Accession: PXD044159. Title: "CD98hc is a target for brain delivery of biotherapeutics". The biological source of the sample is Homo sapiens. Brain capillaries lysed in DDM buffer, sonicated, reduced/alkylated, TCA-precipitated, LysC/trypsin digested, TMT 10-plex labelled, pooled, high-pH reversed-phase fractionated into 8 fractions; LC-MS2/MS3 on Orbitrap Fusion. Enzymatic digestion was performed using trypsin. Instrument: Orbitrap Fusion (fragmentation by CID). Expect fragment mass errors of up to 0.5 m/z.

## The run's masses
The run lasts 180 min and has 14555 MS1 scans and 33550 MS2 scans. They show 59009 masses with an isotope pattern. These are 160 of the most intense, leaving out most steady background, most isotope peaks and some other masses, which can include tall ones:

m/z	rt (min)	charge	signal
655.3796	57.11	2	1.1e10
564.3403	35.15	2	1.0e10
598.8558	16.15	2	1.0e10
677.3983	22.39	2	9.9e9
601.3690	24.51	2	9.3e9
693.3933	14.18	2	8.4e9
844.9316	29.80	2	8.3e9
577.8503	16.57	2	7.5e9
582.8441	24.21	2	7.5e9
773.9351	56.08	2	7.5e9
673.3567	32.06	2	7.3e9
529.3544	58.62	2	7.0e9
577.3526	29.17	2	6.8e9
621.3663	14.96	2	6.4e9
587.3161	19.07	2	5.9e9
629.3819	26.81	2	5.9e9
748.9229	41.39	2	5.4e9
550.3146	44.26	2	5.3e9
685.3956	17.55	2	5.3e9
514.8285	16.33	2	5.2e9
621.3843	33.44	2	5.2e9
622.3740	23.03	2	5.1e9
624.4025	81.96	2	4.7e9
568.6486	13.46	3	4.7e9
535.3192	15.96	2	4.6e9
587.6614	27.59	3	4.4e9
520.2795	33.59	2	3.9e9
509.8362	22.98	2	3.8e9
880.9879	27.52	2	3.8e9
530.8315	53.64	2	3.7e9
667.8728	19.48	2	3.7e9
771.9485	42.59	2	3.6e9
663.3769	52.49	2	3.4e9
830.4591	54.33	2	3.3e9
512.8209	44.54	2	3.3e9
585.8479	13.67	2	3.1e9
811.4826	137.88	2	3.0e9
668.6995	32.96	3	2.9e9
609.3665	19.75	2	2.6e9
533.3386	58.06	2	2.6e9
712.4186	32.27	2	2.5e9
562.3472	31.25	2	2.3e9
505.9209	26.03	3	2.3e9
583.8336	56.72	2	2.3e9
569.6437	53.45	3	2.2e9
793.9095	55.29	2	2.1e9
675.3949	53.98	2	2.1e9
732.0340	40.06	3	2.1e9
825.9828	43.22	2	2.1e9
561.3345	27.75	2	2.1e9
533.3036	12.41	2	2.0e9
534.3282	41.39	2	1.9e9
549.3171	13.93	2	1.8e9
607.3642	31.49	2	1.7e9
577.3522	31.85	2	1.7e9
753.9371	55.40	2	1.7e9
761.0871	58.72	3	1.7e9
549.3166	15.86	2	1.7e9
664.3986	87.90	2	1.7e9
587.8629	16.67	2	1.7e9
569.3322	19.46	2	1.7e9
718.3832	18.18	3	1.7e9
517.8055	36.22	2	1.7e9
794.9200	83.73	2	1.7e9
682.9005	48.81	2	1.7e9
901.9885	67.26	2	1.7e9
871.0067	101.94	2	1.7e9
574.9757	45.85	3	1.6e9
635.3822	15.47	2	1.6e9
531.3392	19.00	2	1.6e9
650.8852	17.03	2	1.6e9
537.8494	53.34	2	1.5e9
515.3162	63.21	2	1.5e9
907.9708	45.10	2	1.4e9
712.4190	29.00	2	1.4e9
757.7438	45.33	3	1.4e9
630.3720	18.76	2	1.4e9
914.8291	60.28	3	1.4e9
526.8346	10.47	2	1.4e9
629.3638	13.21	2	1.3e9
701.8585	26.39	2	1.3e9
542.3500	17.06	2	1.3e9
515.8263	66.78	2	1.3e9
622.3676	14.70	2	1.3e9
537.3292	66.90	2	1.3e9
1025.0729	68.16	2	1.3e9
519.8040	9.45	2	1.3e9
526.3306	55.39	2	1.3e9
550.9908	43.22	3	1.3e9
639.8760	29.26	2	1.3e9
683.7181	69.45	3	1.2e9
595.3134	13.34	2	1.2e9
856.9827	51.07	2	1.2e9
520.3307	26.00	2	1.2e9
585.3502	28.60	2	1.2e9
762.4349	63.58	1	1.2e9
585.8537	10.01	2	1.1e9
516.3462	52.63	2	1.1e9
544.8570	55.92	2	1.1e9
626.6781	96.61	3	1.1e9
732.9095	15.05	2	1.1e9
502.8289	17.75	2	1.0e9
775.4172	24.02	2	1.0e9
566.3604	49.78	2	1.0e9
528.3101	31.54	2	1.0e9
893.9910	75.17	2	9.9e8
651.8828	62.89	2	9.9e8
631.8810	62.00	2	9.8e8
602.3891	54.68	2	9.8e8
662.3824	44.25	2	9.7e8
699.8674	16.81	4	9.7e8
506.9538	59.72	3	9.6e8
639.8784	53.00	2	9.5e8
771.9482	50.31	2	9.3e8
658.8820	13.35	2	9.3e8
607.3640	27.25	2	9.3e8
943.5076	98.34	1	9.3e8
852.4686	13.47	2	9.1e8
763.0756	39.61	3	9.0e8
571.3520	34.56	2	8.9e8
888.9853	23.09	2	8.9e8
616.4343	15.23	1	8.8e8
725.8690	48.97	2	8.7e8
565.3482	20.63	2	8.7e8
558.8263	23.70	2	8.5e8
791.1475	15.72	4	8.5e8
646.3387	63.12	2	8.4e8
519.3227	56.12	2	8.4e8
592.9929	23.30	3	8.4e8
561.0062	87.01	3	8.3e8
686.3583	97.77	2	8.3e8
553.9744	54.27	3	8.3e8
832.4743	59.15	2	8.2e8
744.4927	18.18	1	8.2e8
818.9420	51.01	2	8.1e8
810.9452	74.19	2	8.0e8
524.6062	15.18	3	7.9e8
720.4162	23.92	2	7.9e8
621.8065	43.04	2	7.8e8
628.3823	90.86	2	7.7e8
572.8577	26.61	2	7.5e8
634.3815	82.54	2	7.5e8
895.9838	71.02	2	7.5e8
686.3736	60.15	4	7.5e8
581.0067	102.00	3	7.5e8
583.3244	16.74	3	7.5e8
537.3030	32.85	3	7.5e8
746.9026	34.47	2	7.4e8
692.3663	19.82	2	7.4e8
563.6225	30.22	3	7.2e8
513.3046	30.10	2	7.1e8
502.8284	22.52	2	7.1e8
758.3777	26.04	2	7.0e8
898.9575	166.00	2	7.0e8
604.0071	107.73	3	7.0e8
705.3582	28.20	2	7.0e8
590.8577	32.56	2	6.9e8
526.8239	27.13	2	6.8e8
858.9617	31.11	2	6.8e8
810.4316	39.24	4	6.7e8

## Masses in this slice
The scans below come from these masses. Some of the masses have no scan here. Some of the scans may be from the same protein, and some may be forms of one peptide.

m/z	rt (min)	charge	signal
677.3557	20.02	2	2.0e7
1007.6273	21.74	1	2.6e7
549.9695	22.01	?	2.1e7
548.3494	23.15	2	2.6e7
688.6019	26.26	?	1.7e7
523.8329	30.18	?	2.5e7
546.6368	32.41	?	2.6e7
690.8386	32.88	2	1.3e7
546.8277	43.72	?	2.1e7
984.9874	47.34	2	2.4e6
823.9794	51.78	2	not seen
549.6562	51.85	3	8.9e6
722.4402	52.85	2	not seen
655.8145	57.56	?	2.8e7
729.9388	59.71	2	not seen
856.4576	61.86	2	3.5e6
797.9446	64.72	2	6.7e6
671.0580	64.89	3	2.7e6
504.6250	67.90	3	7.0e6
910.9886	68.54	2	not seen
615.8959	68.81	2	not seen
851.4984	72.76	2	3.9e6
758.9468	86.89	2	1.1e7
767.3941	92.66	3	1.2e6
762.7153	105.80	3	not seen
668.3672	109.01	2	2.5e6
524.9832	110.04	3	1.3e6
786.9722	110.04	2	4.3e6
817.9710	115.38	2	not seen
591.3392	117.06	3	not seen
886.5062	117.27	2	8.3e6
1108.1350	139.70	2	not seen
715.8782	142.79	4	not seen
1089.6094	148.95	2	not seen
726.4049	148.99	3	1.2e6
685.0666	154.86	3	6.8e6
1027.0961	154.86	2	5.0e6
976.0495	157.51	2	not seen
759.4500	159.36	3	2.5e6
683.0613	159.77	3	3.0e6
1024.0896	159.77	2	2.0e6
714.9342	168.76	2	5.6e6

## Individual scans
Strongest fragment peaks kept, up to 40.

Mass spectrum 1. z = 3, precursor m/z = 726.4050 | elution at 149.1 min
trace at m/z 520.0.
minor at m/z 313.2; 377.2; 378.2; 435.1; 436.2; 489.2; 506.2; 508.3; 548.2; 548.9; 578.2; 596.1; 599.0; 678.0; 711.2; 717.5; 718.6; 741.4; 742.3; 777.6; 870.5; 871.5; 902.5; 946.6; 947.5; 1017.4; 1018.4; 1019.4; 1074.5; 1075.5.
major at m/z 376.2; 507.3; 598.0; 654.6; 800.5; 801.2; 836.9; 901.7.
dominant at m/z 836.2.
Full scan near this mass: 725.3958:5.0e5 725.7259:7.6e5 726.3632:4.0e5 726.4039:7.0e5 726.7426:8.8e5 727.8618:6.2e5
Best match: (+229.16)-LQQPEAAAGVLEYAMK(+229.16) 90%
Explained peaks: y(1) = 376.2, y(1) iso1 = 377.2, y(2)-H2O = 489.2, y(2) = 507.3, y(2) iso1 = 508.3, b(8)++ = 520.0, b(9)++ = 548.2, y(3) = 578.2, b(10)++ = 598.0, b(11)++ = 654.6, y(4) = 741.4, y(4) iso1 = 742.3, b(13)++ = 800.5, b(14)++ = 836.2, y(5) = 870.5, y(5) iso1 = 871.5, b(15)++ = 901.7

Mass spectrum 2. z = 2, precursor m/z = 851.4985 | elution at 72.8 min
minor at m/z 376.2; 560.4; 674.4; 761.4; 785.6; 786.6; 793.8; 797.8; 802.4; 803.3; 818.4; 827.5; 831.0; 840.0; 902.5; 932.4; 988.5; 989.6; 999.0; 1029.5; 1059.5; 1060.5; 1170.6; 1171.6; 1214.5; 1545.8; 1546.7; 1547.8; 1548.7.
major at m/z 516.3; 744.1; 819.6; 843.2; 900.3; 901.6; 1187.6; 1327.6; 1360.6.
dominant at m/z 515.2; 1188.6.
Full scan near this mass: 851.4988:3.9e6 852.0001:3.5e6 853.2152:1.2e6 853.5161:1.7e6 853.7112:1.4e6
Best match: (+229.16)-IGDQASVQNALK(+229.16) 99%
Explained peaks: y(1) = 376.2, b(3) = 515.2, b(3) iso1 = 516.3, y(3) = 560.4, y(4) = 674.4, y(5) = 802.4, prec-NH3++ = 843.2, b(7) = 900.3, y(7) = 988.5, y(8) = 1059.5, y(9)-NH3 = 1170.6, y(9) = 1187.6

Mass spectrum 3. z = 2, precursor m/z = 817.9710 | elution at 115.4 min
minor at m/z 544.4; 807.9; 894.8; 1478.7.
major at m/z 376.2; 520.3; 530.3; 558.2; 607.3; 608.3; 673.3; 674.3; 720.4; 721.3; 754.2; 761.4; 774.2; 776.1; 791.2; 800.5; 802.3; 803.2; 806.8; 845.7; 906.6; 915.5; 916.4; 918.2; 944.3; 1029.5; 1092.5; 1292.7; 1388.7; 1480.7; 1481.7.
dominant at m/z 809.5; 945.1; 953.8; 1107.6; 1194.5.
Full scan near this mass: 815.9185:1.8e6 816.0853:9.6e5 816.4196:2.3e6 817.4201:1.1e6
Best match: (+229.16)-NSLEELISGSK(+229.16) 99%
Explained peaks: y(1) = 376.2, y(3) = 520.3, b(3) = 544.4, y(4) = 607.3, b(4) = 673.3, y(5) = 720.4, b(5) = 802.3, b(6) = 915.5

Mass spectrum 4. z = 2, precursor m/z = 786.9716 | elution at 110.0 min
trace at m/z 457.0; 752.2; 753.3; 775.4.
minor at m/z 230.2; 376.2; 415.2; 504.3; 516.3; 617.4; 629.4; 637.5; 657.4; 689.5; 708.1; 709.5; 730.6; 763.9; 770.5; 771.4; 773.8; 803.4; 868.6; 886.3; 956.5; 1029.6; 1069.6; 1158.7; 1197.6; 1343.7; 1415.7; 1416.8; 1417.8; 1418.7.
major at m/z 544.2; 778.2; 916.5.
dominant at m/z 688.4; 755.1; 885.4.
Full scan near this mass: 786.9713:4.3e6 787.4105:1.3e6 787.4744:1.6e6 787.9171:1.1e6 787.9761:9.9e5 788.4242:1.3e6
Best match: (+229.16)-GQEILDALQK(+229.16) 99%
Explained peaks: y(1) = 376.2, b(2) = 415.2, y(2) = 504.3, a(3) = 516.3, b(3) = 544.2, y(3) = 617.4, a(4) = 629.4, b(4) = 657.4, y(4) = 688.4, y(4) iso1 = 689.5, b(5) = 770.5, b(5) iso1 = 771.4, prec-H2O++ = 778.2, y(5) = 803.4, b(6)-NH3 = 868.6, b(6) = 885.4, b(6) iso1 = 886.3, y(6) = 916.5, b(7) = 956.5, y(7) = 1029.6, b(8) = 1069.6, y(8) = 1158.7, b(9) = 1197.6

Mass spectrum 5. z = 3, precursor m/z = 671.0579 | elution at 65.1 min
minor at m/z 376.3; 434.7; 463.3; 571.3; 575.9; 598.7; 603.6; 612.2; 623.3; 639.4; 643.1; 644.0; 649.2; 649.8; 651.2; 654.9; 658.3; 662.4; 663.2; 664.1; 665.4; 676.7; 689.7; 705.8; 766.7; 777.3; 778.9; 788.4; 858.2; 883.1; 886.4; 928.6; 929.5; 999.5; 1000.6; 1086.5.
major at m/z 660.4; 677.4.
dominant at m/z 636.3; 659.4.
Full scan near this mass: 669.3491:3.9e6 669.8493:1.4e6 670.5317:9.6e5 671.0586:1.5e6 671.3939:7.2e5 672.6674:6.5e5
Best match: (+229.16)-SLQQTVLSHEPSVK(+229.16) 99%
Explained peaks: y(1) = 376.3, y(6)++ = 463.3, b(9)++ = 612.2, a(4) = 658.3, y(4) = 659.4, y(4) iso1 = 660.4, prec-H2O+++ = 665.4, b(10)++ = 676.7, y(5) = 788.4, b(6) = 886.4, b(7) = 999.5, b(7) iso1 = 1000.6, b(8) = 1086.5

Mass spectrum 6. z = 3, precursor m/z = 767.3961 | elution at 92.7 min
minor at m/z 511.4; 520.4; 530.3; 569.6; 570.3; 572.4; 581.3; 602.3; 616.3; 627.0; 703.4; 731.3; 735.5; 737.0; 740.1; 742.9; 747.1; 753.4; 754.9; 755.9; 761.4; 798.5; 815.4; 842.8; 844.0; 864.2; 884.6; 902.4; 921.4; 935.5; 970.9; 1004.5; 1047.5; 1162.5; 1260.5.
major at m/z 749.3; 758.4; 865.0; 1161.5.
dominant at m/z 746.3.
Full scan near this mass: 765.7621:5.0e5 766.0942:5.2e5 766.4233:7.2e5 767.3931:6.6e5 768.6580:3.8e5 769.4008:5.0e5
Best match: (+229.16)-ALSDAQSHVNC(+57.02)LSDLVGQR with an M+1 precursor 99%
Explained peaks: b(8)++ = 520.4, y(5) = 572.4, y(10)++ = 581.3, b(4) = 616.3, b(10)++ = 627.0, y(13)++ = 742.9, prec-H2O+++ = 761.4, b(6) = 815.4, y(15)++ = 842.8, b(7) = 902.4, b(15)++ = 921.4, b(16)++ = 970.9, y(9) = 1047.5, y(10) = 1161.5, y(10) iso1 = 1162.5, y(11) = 1260.5

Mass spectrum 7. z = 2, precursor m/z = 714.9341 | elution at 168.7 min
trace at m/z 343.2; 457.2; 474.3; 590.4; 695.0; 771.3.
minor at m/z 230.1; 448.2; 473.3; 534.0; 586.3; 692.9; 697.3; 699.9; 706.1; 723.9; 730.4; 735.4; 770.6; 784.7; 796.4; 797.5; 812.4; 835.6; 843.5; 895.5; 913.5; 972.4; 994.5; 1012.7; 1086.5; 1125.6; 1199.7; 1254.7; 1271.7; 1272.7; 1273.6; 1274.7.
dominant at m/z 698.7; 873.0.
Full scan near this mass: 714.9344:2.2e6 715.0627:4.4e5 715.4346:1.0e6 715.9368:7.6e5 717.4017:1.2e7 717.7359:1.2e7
Best match: (+229.16)-INEIITVLER 99%
Explained peaks: b(1) = 343.2, b(2) = 457.2, b(3) = 586.3, prec-H2O++ = 706.1, y(6) = 730.4, b(5) = 812.4, y(7) = 843.5, b(6)-H2O = 895.5, b(6) = 913.5, y(8) = 972.4, b(7)-H2O = 994.5, b(7) = 1012.7, y(9) = 1086.5, b(8) = 1125.6, b(9) = 1254.7

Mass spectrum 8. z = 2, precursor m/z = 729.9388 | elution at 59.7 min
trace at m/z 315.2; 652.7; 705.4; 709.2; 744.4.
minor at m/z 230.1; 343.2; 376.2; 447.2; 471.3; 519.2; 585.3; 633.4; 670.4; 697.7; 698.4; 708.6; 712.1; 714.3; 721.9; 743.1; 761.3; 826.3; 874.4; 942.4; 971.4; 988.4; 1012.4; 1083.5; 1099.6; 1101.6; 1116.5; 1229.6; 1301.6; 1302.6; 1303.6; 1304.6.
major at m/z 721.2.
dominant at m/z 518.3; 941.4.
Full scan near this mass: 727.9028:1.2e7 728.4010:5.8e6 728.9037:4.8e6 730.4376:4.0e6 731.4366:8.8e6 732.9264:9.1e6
Best match: (+229.16)-LQNLQDAAK(+229.16) 99%
Explained peaks: a(1) = 315.2, b(1) = 343.2, y(1) = 376.2, y(2) = 447.2, b(2) = 471.3, y(3) = 518.3, y(3) iso1 = 519.2, b(3) = 585.3, y(4) = 633.4, a(4) = 670.4, b(4) = 698.4, prec-H2O++ = 721.2, y(5)-NH3 = 744.4, y(5) = 761.3, b(5) = 826.3, y(6) = 874.4, b(6) = 941.4, b(6) iso1 = 942.4, y(7)-NH3 = 971.4, y(7) = 988.4, b(7) = 1012.4, b(8) = 1083.5, y(8)-NH3 = 1099.6, y(8) = 1116.5

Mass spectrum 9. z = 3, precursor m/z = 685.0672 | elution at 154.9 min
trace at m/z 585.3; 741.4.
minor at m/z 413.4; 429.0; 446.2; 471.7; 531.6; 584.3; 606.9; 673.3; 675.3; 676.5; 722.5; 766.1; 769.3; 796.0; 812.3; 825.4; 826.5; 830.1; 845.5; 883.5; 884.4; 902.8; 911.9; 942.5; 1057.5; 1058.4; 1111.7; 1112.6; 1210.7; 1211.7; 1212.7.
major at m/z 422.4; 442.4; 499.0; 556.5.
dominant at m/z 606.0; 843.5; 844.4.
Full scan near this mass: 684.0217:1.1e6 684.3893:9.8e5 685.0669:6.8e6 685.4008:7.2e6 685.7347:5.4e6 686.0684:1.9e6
Best match: (+229.16)-QLLVEAIDVPAGTATLGR 99%
Explained peaks: y(9)-H2O++ = 413.4, y(9)++ = 422.4, b(6)++ = 442.4, y(4) = 446.2, y(10)++ = 471.7, b(7)++ = 499.0, a(3) or b(8)++ = 556.5, b(3) = 584.3, b(9)++ = 606.0, y(7) = 675.3, b(5) = 812.3, y(9)-H2O = 825.4, y(9) = 843.5, b(6) = 883.5, b(16)-H2O++ = 902.8, b(16)++ = 911.9, y(10) = 942.5, y(11) = 1057.5, b(8) = 1111.7, b(9) = 1210.7, b(9) iso1 = 1211.7

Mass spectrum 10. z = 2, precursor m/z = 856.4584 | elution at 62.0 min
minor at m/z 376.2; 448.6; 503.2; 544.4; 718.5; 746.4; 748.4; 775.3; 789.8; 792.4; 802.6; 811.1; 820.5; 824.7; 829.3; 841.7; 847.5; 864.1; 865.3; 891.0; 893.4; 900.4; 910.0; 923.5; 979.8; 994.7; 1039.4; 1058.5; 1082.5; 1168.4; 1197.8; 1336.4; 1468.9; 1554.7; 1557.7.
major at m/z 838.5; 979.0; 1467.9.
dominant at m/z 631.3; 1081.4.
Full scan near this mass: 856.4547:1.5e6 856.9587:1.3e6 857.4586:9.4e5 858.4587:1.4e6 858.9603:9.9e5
Best match: (+229.16)-LC(+57.02)SQTFDSPAK(+229.16) 99%
Explained peaks: y(1) = 376.2, b(2) = 503.2, y(3) = 544.4, y(4) = 631.3, b(4) = 718.5, y(5) = 746.4, prec-H2O++ = 847.5, y(6) = 893.4, y(7) = 994.7, b(7) = 1081.4, b(7) iso1 = 1082.5, b(8) = 1168.4, b(10) = 1336.4

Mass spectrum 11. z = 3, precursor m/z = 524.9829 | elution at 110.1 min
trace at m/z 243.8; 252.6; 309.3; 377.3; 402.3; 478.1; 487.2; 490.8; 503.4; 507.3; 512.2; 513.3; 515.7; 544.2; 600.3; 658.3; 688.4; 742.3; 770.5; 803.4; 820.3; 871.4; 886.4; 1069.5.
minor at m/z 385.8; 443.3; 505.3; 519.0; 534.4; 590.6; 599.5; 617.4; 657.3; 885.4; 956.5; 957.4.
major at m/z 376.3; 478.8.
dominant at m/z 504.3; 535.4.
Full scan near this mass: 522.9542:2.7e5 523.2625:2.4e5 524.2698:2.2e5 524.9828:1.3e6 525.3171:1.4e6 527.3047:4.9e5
The same neutral mass as scan 4, at another charge and at about the same time. Recurring here: scan 4's b(6), b(7), b(8), y(1), y(2), y(3), y(4) and y(5).
Best match: (+229.16)-GQEILDALQK(+229.16) 99%
Explained peaks: y(2)++ = 252.6, y(3)++ = 309.3, y(1) = 376.3, y(1) iso1 = 377.3, b(5)++ = 385.8, y(5)++ = 402.3, b(6)++ = 443.3, b(7)++ = 478.8, y(2)-NH3 = 487.2, y(2) = 504.3, y(2) iso1 = 505.3, prec-H2O+++ = 519.0, b(8)++ = 535.4, b(3) = 544.2, b(9)++ = 599.5, y(3) = 617.4, b(4) = 657.3, b(4) iso1 = 658.3, y(4) = 688.4, b(5) = 770.5, y(5) = 803.4, b(6) = 885.4, b(6) iso1 = 886.4, b(7) = 956.5, b(7) iso1 = 957.4, b(8) = 1069.5

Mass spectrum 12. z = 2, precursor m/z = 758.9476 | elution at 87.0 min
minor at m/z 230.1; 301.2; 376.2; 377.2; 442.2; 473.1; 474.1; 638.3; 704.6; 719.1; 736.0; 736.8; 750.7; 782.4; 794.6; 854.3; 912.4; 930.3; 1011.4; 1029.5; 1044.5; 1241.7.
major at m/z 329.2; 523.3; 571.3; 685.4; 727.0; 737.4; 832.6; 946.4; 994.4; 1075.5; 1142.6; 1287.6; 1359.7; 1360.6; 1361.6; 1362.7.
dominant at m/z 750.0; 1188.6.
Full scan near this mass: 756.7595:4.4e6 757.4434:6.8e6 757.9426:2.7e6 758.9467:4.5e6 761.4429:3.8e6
Best match: (+229.16)-VLENASSVIVTR 99%
Explained peaks: a(1) = 301.2, b(1) = 329.2, b(2) = 442.2, b(3) = 571.3, b(4) = 685.4, prec-H2O++ = 750.0, y(8) = 832.6, b(7)-H2O = 912.4, y(9) = 946.4, b(8)-H2O = 1011.4, b(8) = 1029.5, y(10) = 1075.5, b(9) = 1142.6, y(11) = 1188.6, b(10) = 1241.7

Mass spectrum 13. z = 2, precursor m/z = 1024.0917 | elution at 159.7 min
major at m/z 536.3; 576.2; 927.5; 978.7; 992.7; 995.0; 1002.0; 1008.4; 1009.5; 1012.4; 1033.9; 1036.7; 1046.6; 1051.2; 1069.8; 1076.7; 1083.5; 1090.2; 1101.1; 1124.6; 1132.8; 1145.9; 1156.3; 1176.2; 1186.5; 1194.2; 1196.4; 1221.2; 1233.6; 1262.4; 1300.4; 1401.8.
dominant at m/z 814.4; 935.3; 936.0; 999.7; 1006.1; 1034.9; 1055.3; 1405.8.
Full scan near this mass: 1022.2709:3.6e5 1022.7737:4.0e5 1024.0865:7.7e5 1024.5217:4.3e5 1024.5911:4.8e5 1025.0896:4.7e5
Best match: (+229.16)-GIELGDIQSSIESIK(+229.16) 90%
Explained peaks: y(3) = 576.2, b(6) = 814.4, b(7) = 927.5, y(7) = 992.7, b(8) = 1055.3, y(9) = 1233.6, y(11) = 1405.8

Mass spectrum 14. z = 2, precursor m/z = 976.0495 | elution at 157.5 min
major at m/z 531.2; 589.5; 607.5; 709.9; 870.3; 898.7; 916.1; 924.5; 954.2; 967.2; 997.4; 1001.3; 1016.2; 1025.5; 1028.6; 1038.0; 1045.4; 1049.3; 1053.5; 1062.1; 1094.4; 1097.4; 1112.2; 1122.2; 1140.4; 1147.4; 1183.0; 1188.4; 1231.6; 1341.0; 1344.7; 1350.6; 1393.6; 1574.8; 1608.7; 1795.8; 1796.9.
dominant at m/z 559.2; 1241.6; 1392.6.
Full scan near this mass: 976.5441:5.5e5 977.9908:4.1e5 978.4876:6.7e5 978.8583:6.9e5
Best match: (+229.16)-LSEPLEVSFMNVK(+229.16) 99%
Explained peaks: a(3) = 531.2, b(3) = 559.2, y(3) = 589.5, a(6) = 870.3, y(6) = 954.2, prec-H2O++ = 967.2, b(7) = 997.4, y(7) = 1053.5, b(9) = 1231.6, y(10) = 1392.6, y(10) iso1 = 1393.6, y(12) = 1608.7

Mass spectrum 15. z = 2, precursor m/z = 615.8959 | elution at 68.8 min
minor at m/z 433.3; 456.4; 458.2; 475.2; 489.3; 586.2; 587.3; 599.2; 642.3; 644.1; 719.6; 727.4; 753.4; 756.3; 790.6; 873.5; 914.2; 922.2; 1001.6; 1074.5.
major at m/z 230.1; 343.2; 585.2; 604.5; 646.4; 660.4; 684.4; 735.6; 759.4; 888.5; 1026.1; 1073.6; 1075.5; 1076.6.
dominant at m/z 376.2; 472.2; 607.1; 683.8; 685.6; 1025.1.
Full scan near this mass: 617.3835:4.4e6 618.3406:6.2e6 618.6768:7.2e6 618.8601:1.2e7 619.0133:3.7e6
Best match: (+229.16)-ELLGNVK(+229.16) 85%; (+229.16)-LELGNVK(+229.16) 10%
Explained peaks, assuming the first: y(1) = 376.2, y(2)-NH3 = 458.2, b(2) = 472.2, y(2) = 475.2, b(3) = 585.2, b(3) iso1 = 586.2, prec-H2O++ = 607.1, b(4) = 642.3, y(4) = 646.4, b(5) = 756.3, y(5) = 759.4

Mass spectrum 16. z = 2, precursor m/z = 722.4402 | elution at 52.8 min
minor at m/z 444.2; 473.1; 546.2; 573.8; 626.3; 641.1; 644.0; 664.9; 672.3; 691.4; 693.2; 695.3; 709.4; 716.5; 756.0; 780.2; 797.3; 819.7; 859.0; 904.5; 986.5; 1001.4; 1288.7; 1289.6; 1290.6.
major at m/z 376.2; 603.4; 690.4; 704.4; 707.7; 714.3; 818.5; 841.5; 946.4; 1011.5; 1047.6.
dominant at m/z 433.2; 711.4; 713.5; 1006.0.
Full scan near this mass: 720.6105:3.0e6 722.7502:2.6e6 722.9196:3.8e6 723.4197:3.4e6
Best match: VVVVTGANTGIGK(+229.16) 99%
Explained peaks: y(1) = 376.2, y(2) = 433.2, y(10)++ = 573.8, y(4) = 603.4, b(7) = 626.3, y(5) = 704.4, prec-H2O++ = 713.5, y(6) = 818.5, b(9) = 841.5, y(8) = 946.4, b(11) = 1011.5, y(9) = 1047.6

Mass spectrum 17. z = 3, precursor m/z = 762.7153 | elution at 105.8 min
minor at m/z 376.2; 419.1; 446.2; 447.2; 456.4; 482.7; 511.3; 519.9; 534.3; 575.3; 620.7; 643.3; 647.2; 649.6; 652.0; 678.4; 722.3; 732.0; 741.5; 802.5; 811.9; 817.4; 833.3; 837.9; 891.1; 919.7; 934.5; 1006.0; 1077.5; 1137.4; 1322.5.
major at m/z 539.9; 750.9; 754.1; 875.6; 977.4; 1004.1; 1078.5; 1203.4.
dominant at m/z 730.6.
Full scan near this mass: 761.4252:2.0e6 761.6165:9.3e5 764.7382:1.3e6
Best match: (+229.16)-LIHENQGQC(+57.02)C(+57.02)GLIDLMR 99%
Explained peaks: y(3) = 419.1, b(2) = 456.4, b(6)++ = 482.7, b(7)++ = 511.3, y(4) = 534.3, b(8)++ or b(3)-H2O = 575.3, y(5) = 647.2, b(4) = 722.3, y(7) = 817.4, b(14)++ = 934.5, y(8) = 977.4, y(9) = 1137.4, y(11) = 1322.5

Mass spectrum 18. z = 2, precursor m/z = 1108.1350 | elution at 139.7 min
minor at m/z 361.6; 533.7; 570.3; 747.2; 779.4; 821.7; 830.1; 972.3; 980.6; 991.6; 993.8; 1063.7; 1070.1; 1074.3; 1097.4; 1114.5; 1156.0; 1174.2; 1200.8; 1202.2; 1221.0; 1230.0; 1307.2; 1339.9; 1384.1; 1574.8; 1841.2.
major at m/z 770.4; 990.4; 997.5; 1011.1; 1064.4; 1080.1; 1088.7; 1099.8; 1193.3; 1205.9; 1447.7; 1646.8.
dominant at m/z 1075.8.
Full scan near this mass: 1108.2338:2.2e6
Best match: (+229.16)-LVQAQNLTQGWEEIK(+229.16) 55%; (+229.16)-LARTVSRQQQQQHLHR 10%
Explained peaks, assuming the first: b(3) = 570.3, y(4) = 747.2, y(6)-H2O = 972.3, y(6) = 990.4, b(8) = 1097.4, prec-NH3++ = 1099.8, y(11) = 1574.8

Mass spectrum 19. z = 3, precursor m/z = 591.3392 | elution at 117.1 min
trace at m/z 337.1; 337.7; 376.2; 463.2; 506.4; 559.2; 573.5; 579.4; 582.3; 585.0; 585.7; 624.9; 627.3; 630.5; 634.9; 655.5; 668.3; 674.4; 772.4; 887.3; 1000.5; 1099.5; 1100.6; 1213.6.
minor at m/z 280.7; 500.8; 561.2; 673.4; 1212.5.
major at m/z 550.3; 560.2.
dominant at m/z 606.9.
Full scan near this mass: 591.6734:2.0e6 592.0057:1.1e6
Best match: (+229.16)-APDMDQLVLPSK(+229.16) 99%
Explained peaks: y(3)++ = 280.7, y(4)++ = 337.1, y(1) = 376.2, y(2) = 463.2, b(7)++ = 500.8, b(8)++ = 550.3, y(3) = 560.2, y(3) iso1 = 561.2, b(9)++ = 606.9, y(4) = 673.4, y(4) iso1 = 674.4, y(5) = 772.4, b(6) = 887.3, b(7) = 1000.5, b(8) = 1099.5, b(8) iso1 = 1100.6, b(9) = 1212.5, b(9) iso1 = 1213.6

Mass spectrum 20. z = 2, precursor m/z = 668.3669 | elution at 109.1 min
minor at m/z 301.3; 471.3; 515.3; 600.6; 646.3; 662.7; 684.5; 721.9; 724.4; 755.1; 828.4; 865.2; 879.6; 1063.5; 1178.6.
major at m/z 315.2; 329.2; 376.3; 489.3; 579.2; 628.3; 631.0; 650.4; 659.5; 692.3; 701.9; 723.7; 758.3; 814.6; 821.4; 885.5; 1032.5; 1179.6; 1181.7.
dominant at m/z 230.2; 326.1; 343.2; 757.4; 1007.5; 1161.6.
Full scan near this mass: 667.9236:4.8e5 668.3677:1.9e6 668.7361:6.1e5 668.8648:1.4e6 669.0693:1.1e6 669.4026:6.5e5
Best match: (+229.16)-VWIEQFER 99%
Explained peaks: a(1) = 301.3, b(1) = 329.2, b(2) = 515.3, y(4) = 579.2, b(3) = 628.3, prec-H2O++ = 659.5, b(4) = 757.4, y(6) = 821.4, b(5) = 885.5, y(7) = 1007.5, b(6) = 1032.5, b(7) = 1161.6

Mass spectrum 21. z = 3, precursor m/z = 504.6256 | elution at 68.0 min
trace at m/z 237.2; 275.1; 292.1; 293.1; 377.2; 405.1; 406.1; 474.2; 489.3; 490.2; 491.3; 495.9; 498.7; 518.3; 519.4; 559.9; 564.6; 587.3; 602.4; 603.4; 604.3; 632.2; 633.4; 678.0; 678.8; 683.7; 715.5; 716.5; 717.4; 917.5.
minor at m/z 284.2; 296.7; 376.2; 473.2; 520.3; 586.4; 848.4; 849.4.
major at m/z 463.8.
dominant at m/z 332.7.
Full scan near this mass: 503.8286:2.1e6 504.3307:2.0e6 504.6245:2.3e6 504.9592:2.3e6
Best match: (+229.16)-YRN(+0.98)FDIPK(+229.16) 98%
Explained peaks: y(2)++ = 237.2, b(2)++ = 275.1, b(3)++ = 332.7, y(1) = 376.2, b(4)++ = 406.1, b(5)++ = 463.8, y(2) = 473.2, y(2) iso1 = 474.2, b(6)++ = 520.3, y(3) = 586.4, y(3) iso1 = 587.3, y(5) = 848.4, y(5) iso1 = 849.4

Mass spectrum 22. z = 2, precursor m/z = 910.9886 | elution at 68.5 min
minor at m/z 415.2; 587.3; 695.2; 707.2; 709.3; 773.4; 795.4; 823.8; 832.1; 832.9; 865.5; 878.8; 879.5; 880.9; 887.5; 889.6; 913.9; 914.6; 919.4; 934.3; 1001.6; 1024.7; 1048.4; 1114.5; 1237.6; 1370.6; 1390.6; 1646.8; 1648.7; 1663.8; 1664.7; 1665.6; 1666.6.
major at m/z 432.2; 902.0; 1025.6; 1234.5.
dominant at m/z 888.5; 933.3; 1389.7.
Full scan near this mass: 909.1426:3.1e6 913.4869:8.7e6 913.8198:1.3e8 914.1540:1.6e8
Best match: (+229.16)-K(+229.16)WDLIC(+57.02)DQER 99%
Explained peaks: y(3)-NH3 = 415.2, y(3) = 432.2, b(1) = 587.3, b(7)++ = 695.2, y(5) = 707.2, b(2) = 773.4, b(9)++ = 823.8, b(3) = 888.5, b(3) iso1 = 889.6, prec-H2O++ = 902.0, y(7) = 933.3, y(7) iso1 = 934.3, b(4) = 1001.6, y(8) = 1048.4, b(5) = 1114.5, y(9) = 1234.5, b(7) = 1389.7, b(7) iso1 = 1390.6, b(9) = 1646.8

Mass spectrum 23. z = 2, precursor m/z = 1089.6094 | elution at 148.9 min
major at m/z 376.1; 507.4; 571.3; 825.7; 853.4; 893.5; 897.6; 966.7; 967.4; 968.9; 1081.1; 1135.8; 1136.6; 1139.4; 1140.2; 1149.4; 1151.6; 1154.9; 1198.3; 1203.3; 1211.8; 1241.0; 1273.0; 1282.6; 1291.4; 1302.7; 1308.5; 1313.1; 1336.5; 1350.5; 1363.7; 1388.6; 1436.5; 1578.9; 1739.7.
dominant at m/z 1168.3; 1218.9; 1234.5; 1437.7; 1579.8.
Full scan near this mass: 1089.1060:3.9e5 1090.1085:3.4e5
Best match: (+229.16)-LQQPEAAAGVLEYAMK(+229.16) with an M+1 precursor 60%
Explained peaks: y(1) = 376.1, y(2) = 507.4, a(3) = 571.3, b(7) = 967.4, y(8) = 1139.4, b(12) = 1436.5, y(13) = 1578.9

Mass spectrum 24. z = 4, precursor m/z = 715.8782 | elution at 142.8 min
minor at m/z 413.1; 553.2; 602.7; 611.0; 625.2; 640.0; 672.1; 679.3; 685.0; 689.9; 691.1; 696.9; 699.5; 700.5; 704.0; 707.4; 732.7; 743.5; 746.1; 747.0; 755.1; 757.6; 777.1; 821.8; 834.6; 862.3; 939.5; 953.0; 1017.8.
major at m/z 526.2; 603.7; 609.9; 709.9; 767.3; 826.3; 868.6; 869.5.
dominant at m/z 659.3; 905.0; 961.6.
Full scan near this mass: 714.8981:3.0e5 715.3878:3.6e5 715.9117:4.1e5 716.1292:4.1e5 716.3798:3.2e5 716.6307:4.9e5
Best match: (+229.16)-DLQELQVHC(+57.02)AEGQALLNSVLHTR 99%
Explained peaks: y(3) = 413.1, y(4) = 526.2, y(5) = 625.2, y(14)++ = 755.1, b(11)++ = 777.1, y(7) = 826.3, b(13)++ = 869.5, b(14)++ = 905.0, y(8) = 939.5, b(15)++ = 961.6

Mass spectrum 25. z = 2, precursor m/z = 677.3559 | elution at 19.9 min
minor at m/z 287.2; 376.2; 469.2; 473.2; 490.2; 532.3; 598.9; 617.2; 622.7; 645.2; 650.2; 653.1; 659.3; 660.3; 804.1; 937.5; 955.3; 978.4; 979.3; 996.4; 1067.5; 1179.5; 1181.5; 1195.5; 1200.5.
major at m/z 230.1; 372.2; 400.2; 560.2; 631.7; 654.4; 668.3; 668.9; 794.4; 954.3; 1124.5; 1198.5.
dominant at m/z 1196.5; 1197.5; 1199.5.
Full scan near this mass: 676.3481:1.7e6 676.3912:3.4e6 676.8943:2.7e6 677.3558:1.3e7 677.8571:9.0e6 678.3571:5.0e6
Best match: (+229.16)-GLC(+57.02)GSC(+57.02)NK(+229.16) 99%
Explained peaks: b(1) = 287.2, a(2) = 372.2, y(1) = 376.2, b(2) = 400.2, y(2)-NH3 = 473.2, y(2) = 490.2, a(3) = 532.3, b(3) = 560.2, b(4) = 617.2, y(3) = 650.2, prec-H2O++ = 668.3, y(5) = 794.4, y(6) = 954.3, y(6) iso1 = 955.3, b(7) = 978.4, b(7) iso1 = 979.3, y(7) = 1067.5

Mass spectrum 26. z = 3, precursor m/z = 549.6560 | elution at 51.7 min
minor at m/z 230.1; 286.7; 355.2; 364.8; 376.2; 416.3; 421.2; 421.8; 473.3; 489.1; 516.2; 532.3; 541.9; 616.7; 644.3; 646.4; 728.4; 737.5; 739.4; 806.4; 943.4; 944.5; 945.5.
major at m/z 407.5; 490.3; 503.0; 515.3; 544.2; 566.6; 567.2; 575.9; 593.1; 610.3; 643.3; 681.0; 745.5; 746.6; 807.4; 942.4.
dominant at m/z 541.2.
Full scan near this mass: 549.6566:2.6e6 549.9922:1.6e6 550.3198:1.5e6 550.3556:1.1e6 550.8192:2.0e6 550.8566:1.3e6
Best match: (+229.16)-RGEVGIYQVQLR 99%
Explained peaks: b(3)++ = 286.7, b(5)++ = 364.8, y(3) = 416.3, b(6)++ = 421.2, y(8)++ = 489.1, b(7)++ = 503.0, y(4) = 515.3, a(3) = 544.2, b(8)++ = 567.2, b(9)++ = 616.7, y(5) = 643.3, b(5) = 728.4, y(6) = 806.4

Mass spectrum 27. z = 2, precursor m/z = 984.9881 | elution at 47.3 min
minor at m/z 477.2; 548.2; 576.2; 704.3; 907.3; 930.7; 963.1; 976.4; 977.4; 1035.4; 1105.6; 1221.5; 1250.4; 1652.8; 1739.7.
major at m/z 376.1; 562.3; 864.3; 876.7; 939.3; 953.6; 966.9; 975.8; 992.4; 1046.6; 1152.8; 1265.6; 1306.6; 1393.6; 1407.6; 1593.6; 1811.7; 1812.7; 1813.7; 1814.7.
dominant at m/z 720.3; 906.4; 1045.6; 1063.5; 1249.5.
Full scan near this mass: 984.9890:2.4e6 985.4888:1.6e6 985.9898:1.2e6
Best match: (+229.16)-SC(+57.02)VQC(+57.02)QAWGTGEK(+229.16) 99%
Explained peaks: y(1) = 376.1, b(2) = 477.2, a(3) = 548.2, y(3) = 562.3, b(3) = 576.2, b(4) = 704.3, y(5) = 720.3, b(5) = 864.3, y(6) = 906.4, y(6) iso1 = 907.3, prec-H2O++ = 975.8, y(7) = 977.4, b(6) = 992.4, a(7) = 1035.4, b(7) = 1063.5, y(8) = 1105.6, a(8) = 1221.5, b(8) = 1249.5, b(8) iso1 = 1250.4, y(9) = 1265.6, b(9) = 1306.6, y(10) = 1393.6, b(10) = 1407.6, b(12) = 1593.6, y(12) = 1652.8

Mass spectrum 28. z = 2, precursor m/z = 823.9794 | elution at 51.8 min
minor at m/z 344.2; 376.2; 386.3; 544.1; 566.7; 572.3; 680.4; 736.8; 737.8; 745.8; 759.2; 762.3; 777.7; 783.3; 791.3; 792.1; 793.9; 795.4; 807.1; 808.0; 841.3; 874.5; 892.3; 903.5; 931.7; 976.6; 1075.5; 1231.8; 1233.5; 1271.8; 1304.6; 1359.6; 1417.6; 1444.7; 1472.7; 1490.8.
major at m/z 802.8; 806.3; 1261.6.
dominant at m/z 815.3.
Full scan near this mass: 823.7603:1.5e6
Best match: (+229.16)-RGEVGIYQVQLR 99%
Explained peaks: b(1) = 386.3, a(3) = 544.1, b(8)++ = 566.7, b(3) = 572.3, b(10)++ = 680.4, b(11)++ = 736.8, y(6) = 806.3, y(6) iso1 = 807.1, prec-H2O++ = 815.3, b(6) = 841.3, y(8) = 976.6, y(9) = 1075.5, b(9) = 1231.8, y(11) = 1261.6, b(10) = 1359.6, a(11) = 1444.7, b(11) = 1472.7

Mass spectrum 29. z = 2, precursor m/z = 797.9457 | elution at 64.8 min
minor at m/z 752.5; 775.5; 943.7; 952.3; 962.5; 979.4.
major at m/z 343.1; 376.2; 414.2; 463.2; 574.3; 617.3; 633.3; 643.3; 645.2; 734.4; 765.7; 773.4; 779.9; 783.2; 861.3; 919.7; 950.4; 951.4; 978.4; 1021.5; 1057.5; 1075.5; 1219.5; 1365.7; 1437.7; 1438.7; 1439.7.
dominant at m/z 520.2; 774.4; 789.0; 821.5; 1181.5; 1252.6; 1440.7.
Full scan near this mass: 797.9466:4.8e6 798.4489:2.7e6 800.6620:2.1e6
Best match: (+229.16)-LAC(+57.02)AESTLGSK(+229.16) 99%
Explained peaks: b(1) = 343.1, y(1) = 376.2, b(2) = 414.2, y(2) = 463.2, y(3) = 520.2, b(3) = 574.3, a(4) = 617.3, y(4) = 633.3, b(4) = 645.2, y(5) = 734.4, b(5) = 774.4, b(5) iso1 = 775.5, prec-H2O++ = 789.0, y(6) = 821.5, b(6) = 861.3, y(7) = 950.4, y(7) iso1 = 951.4, b(7) = 962.5, y(8) = 1021.5, b(8)-H2O = 1057.5, b(8) = 1075.5, y(9) = 1181.5, b(10) = 1219.5, y(10) = 1252.6

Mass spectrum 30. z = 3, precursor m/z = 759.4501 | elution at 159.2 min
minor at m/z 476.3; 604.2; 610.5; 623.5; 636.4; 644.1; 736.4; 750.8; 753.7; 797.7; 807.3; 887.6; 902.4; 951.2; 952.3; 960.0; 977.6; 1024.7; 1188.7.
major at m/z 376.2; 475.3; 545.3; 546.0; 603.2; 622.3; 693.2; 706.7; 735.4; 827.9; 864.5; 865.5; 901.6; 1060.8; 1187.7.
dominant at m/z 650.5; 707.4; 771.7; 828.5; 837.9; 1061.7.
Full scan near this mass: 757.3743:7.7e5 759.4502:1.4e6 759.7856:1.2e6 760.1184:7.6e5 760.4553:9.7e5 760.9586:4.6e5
Best match: (+229.16)-EEDK(+229.16)EPLIELFVK(+229.16) 99%
Explained peaks: y(1) = 376.2, y(2) = 475.3, y(2) iso1 = 476.3, b(5)++ = 545.3, y(7)++ = 546.0, b(3) = 603.2, b(3) iso1 = 604.2, y(3) = 622.3, y(3) iso1 = 623.5, b(7)++ = 650.5, b(8)++ = 707.4, y(4) = 735.4, y(4) iso1 = 736.4, prec-H2O+++ = 753.7, b(9)++ = 771.7, b(10)++ = 827.9, y(10)++ = 837.9, y(5) = 864.5, b(11)++ = 901.6, b(12)++ = 951.2, y(12)++ = 960.0, y(6) = 977.6, y(8) = 1187.7, y(8) iso1 = 1188.7

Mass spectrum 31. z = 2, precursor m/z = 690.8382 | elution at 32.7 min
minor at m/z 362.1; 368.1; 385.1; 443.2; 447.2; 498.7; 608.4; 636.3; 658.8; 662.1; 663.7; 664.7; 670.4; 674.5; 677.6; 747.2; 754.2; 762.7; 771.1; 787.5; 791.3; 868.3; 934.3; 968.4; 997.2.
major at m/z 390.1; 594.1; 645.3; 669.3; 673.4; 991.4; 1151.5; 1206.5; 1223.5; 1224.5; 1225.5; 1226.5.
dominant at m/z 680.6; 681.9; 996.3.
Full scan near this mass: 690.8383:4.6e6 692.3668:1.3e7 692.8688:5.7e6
Best match: (+229.16)-C(+57.02)GFC(+57.02)NQPIR 99%
Explained peaks: a(1) = 362.1, y(3)-NH3 = 368.1, y(3) = 385.1, b(1) = 390.1, b(2) = 447.2, b(3) = 594.1, prec-H2O++ = 681.9, b(4) = 754.2, y(6) = 787.5, b(5) = 868.3, y(7) = 934.3, y(8) = 991.4, b(6) = 996.3, b(6) iso1 = 997.2, b(8) = 1206.5

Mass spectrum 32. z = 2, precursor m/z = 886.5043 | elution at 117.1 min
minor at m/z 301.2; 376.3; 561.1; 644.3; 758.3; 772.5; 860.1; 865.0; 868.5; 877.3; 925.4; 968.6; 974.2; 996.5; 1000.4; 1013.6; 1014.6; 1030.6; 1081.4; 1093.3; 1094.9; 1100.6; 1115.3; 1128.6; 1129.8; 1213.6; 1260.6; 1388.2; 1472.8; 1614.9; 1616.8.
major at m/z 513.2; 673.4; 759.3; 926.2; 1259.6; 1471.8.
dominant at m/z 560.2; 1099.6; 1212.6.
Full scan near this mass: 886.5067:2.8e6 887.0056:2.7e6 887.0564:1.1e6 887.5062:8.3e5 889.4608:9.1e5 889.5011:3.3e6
Same neutral mass as scan 19, at another charge and at about the same time. The peaks in common include that scan's b(7), b(8), b(9), y(1), y(3), y(4) and y(5).
Best match: (+229.16)-APDMDQLVLPSK(+229.16) 99%
Explained peaks: b(1) = 301.2, y(1) = 376.3, b(3) = 513.2, y(3) = 560.2, y(3) iso1 = 561.1, b(4) = 644.3, y(4) = 673.4, b(5) = 759.3, y(5) = 772.5, y(6)-NH3 = 868.5, prec-H2O++ = 877.3, b(7) = 1000.4, y(7) = 1013.6, y(7) iso1 = 1014.6, b(8)-H2O = 1081.4, b(8) = 1099.6, b(8) iso1 = 1100.6, y(8) = 1128.6, b(9) = 1212.6, b(9) iso1 = 1213.6, y(9) = 1259.6, y(9) iso1 = 1260.6, y(11) = 1471.8, y(11) iso1 = 1472.8

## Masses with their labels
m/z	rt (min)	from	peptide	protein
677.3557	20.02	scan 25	(+229.16)-GLC(+57.02)GSC(+57.02)NK(+229.16)	TGFB1I1
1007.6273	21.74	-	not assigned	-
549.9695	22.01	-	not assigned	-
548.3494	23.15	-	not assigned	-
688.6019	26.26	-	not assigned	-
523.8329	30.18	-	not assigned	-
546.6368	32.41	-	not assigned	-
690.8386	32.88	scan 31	(+229.16)-C(+57.02)GFC(+57.02)NQPIR	TGFB1I1
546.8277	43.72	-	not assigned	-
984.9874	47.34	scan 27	(+229.16)-SC(+57.02)VQC(+57.02)QAWGTGEK(+229.16)	ITGB4
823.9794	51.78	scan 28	(+229.16)-RGEVGIYQVQLR	ITGB4
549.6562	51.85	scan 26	(+229.16)-RGEVGIYQVQLR	ITGB4
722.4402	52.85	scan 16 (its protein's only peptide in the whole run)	VVVVTGANTGIGK(+229.16)	RDH11 (rests on one peptide)
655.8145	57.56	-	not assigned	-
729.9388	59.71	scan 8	(+229.16)-LQNLQDAAK(+229.16)	SYNE1
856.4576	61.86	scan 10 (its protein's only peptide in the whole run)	(+229.16)-LC(+57.02)SQTFDSPAK(+229.16)	ZNF521 (rests on one peptide)
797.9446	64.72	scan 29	(+229.16)-LAC(+57.02)AESTLGSK(+229.16)	SYNE1
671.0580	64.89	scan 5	(+229.16)-SLQQTVLSHEPSVK(+229.16)	SYNE1
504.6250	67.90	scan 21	(+229.16)-YRN(+0.98)FDIPK(+229.16)	CLIC4
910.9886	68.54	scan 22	(+229.16)-K(+229.16)WDLIC(+57.02)DQER	FMNL3
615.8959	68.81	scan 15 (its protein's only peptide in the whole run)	(+229.16)-ELLGNVK(+229.16)	USP29 (or a close relative) (rests on one peptide)
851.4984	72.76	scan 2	(+229.16)-IGDQASVQNALK(+229.16)	SYNE1
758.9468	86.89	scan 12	(+229.16)-VLENASSVIVTR	SYNE1
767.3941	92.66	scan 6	(+229.16)-ALSDAQSHVNC(+57.02)LSDLVGQR with an M+1 precursor	SYNE1
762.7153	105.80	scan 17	(+229.16)-LIHENQGQC(+57.02)C(+57.02)GLIDLMR	SYNE1
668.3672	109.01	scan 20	(+229.16)-VWIEQFER	SYNE1
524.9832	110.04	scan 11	(+229.16)-GQEILDALQK(+229.16)	SYNE1
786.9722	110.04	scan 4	(+229.16)-GQEILDALQK(+229.16)	SYNE1
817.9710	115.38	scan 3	(+229.16)-NSLEELISGSK(+229.16)	SYNE1
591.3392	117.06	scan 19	(+229.16)-APDMDQLVLPSK(+229.16)	MTARC2
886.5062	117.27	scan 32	(+229.16)-APDMDQLVLPSK(+229.16)	MTARC2
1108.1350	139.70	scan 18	(+229.16)-LVQAQNLTQGWEEIK(+229.16) (uncertain)	SYNE1, if the peptide is right
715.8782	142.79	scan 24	(+229.16)-DLQELQVHC(+57.02)AEGQALLNSVLHTR	SYNE1
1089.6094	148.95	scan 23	(+229.16)-LQQPEAAAGVLEYAMK(+229.16) with an M+1 precursor (uncertain)	MTOR, if the peptide is right
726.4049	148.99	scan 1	(+229.16)-LQQPEAAAGVLEYAMK(+229.16)	MTOR
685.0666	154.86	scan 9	(+229.16)-QLLVEAIDVPAGTATLGR	ITGB4
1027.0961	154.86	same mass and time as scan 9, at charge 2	(+229.16)-QLLVEAIDVPAGTATLGR	ITGB4
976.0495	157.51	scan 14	(+229.16)-LSEPLEVSFMNVK(+229.16)	SYNE1
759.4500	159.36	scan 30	(+229.16)-EEDK(+229.16)EPLIELFVK(+229.16)	CLIC4
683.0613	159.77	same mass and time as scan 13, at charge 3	(+229.16)-GIELGDIQSSIESIK(+229.16)	OSBPL8
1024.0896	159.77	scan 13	(+229.16)-GIELGDIQSSIESIK(+229.16)	OSBPL8
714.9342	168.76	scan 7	(+229.16)-INEIITVLER	SYNE1

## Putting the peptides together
- Scans 2, 3, 4, 5, 6, 7, 8, 11, 12, 14, 17, 20, 24 and 29: 13 peptides of Nesprin-1 (SYNE1, Q8NF91). These scans cover residues 325-332, 731-743, 834-843, 1243-1253, 2073-2089, 2101-2112, 2647-2657, 3002-3011, 3534-3556, 3861-3874, 4426-4444, 5624-5632 and 7051-7062 of its 8797 residues. Scan 18 may belong here too.
- Scans 9, 26, 27 and 28: 3 peptides of Integrin beta-4 (ITGB4, P16144). These scans cover residues 402-413, 631-643 and 959-976 of its 1822 residues.
- Scans 21 and 30: 2 peptides of Chloride intracellular channel protein 4 (CLIC4, Q9Y696). These scans cover residues 12-24 and 205-212 of its 253 residues.
- Scans 25 and 31: 2 peptides of Transforming growth factor beta-1-induced transcript 1 protein (TGFB1I1, O43294). These scans cover residues 226-233 and 287-295 of its 461 residues.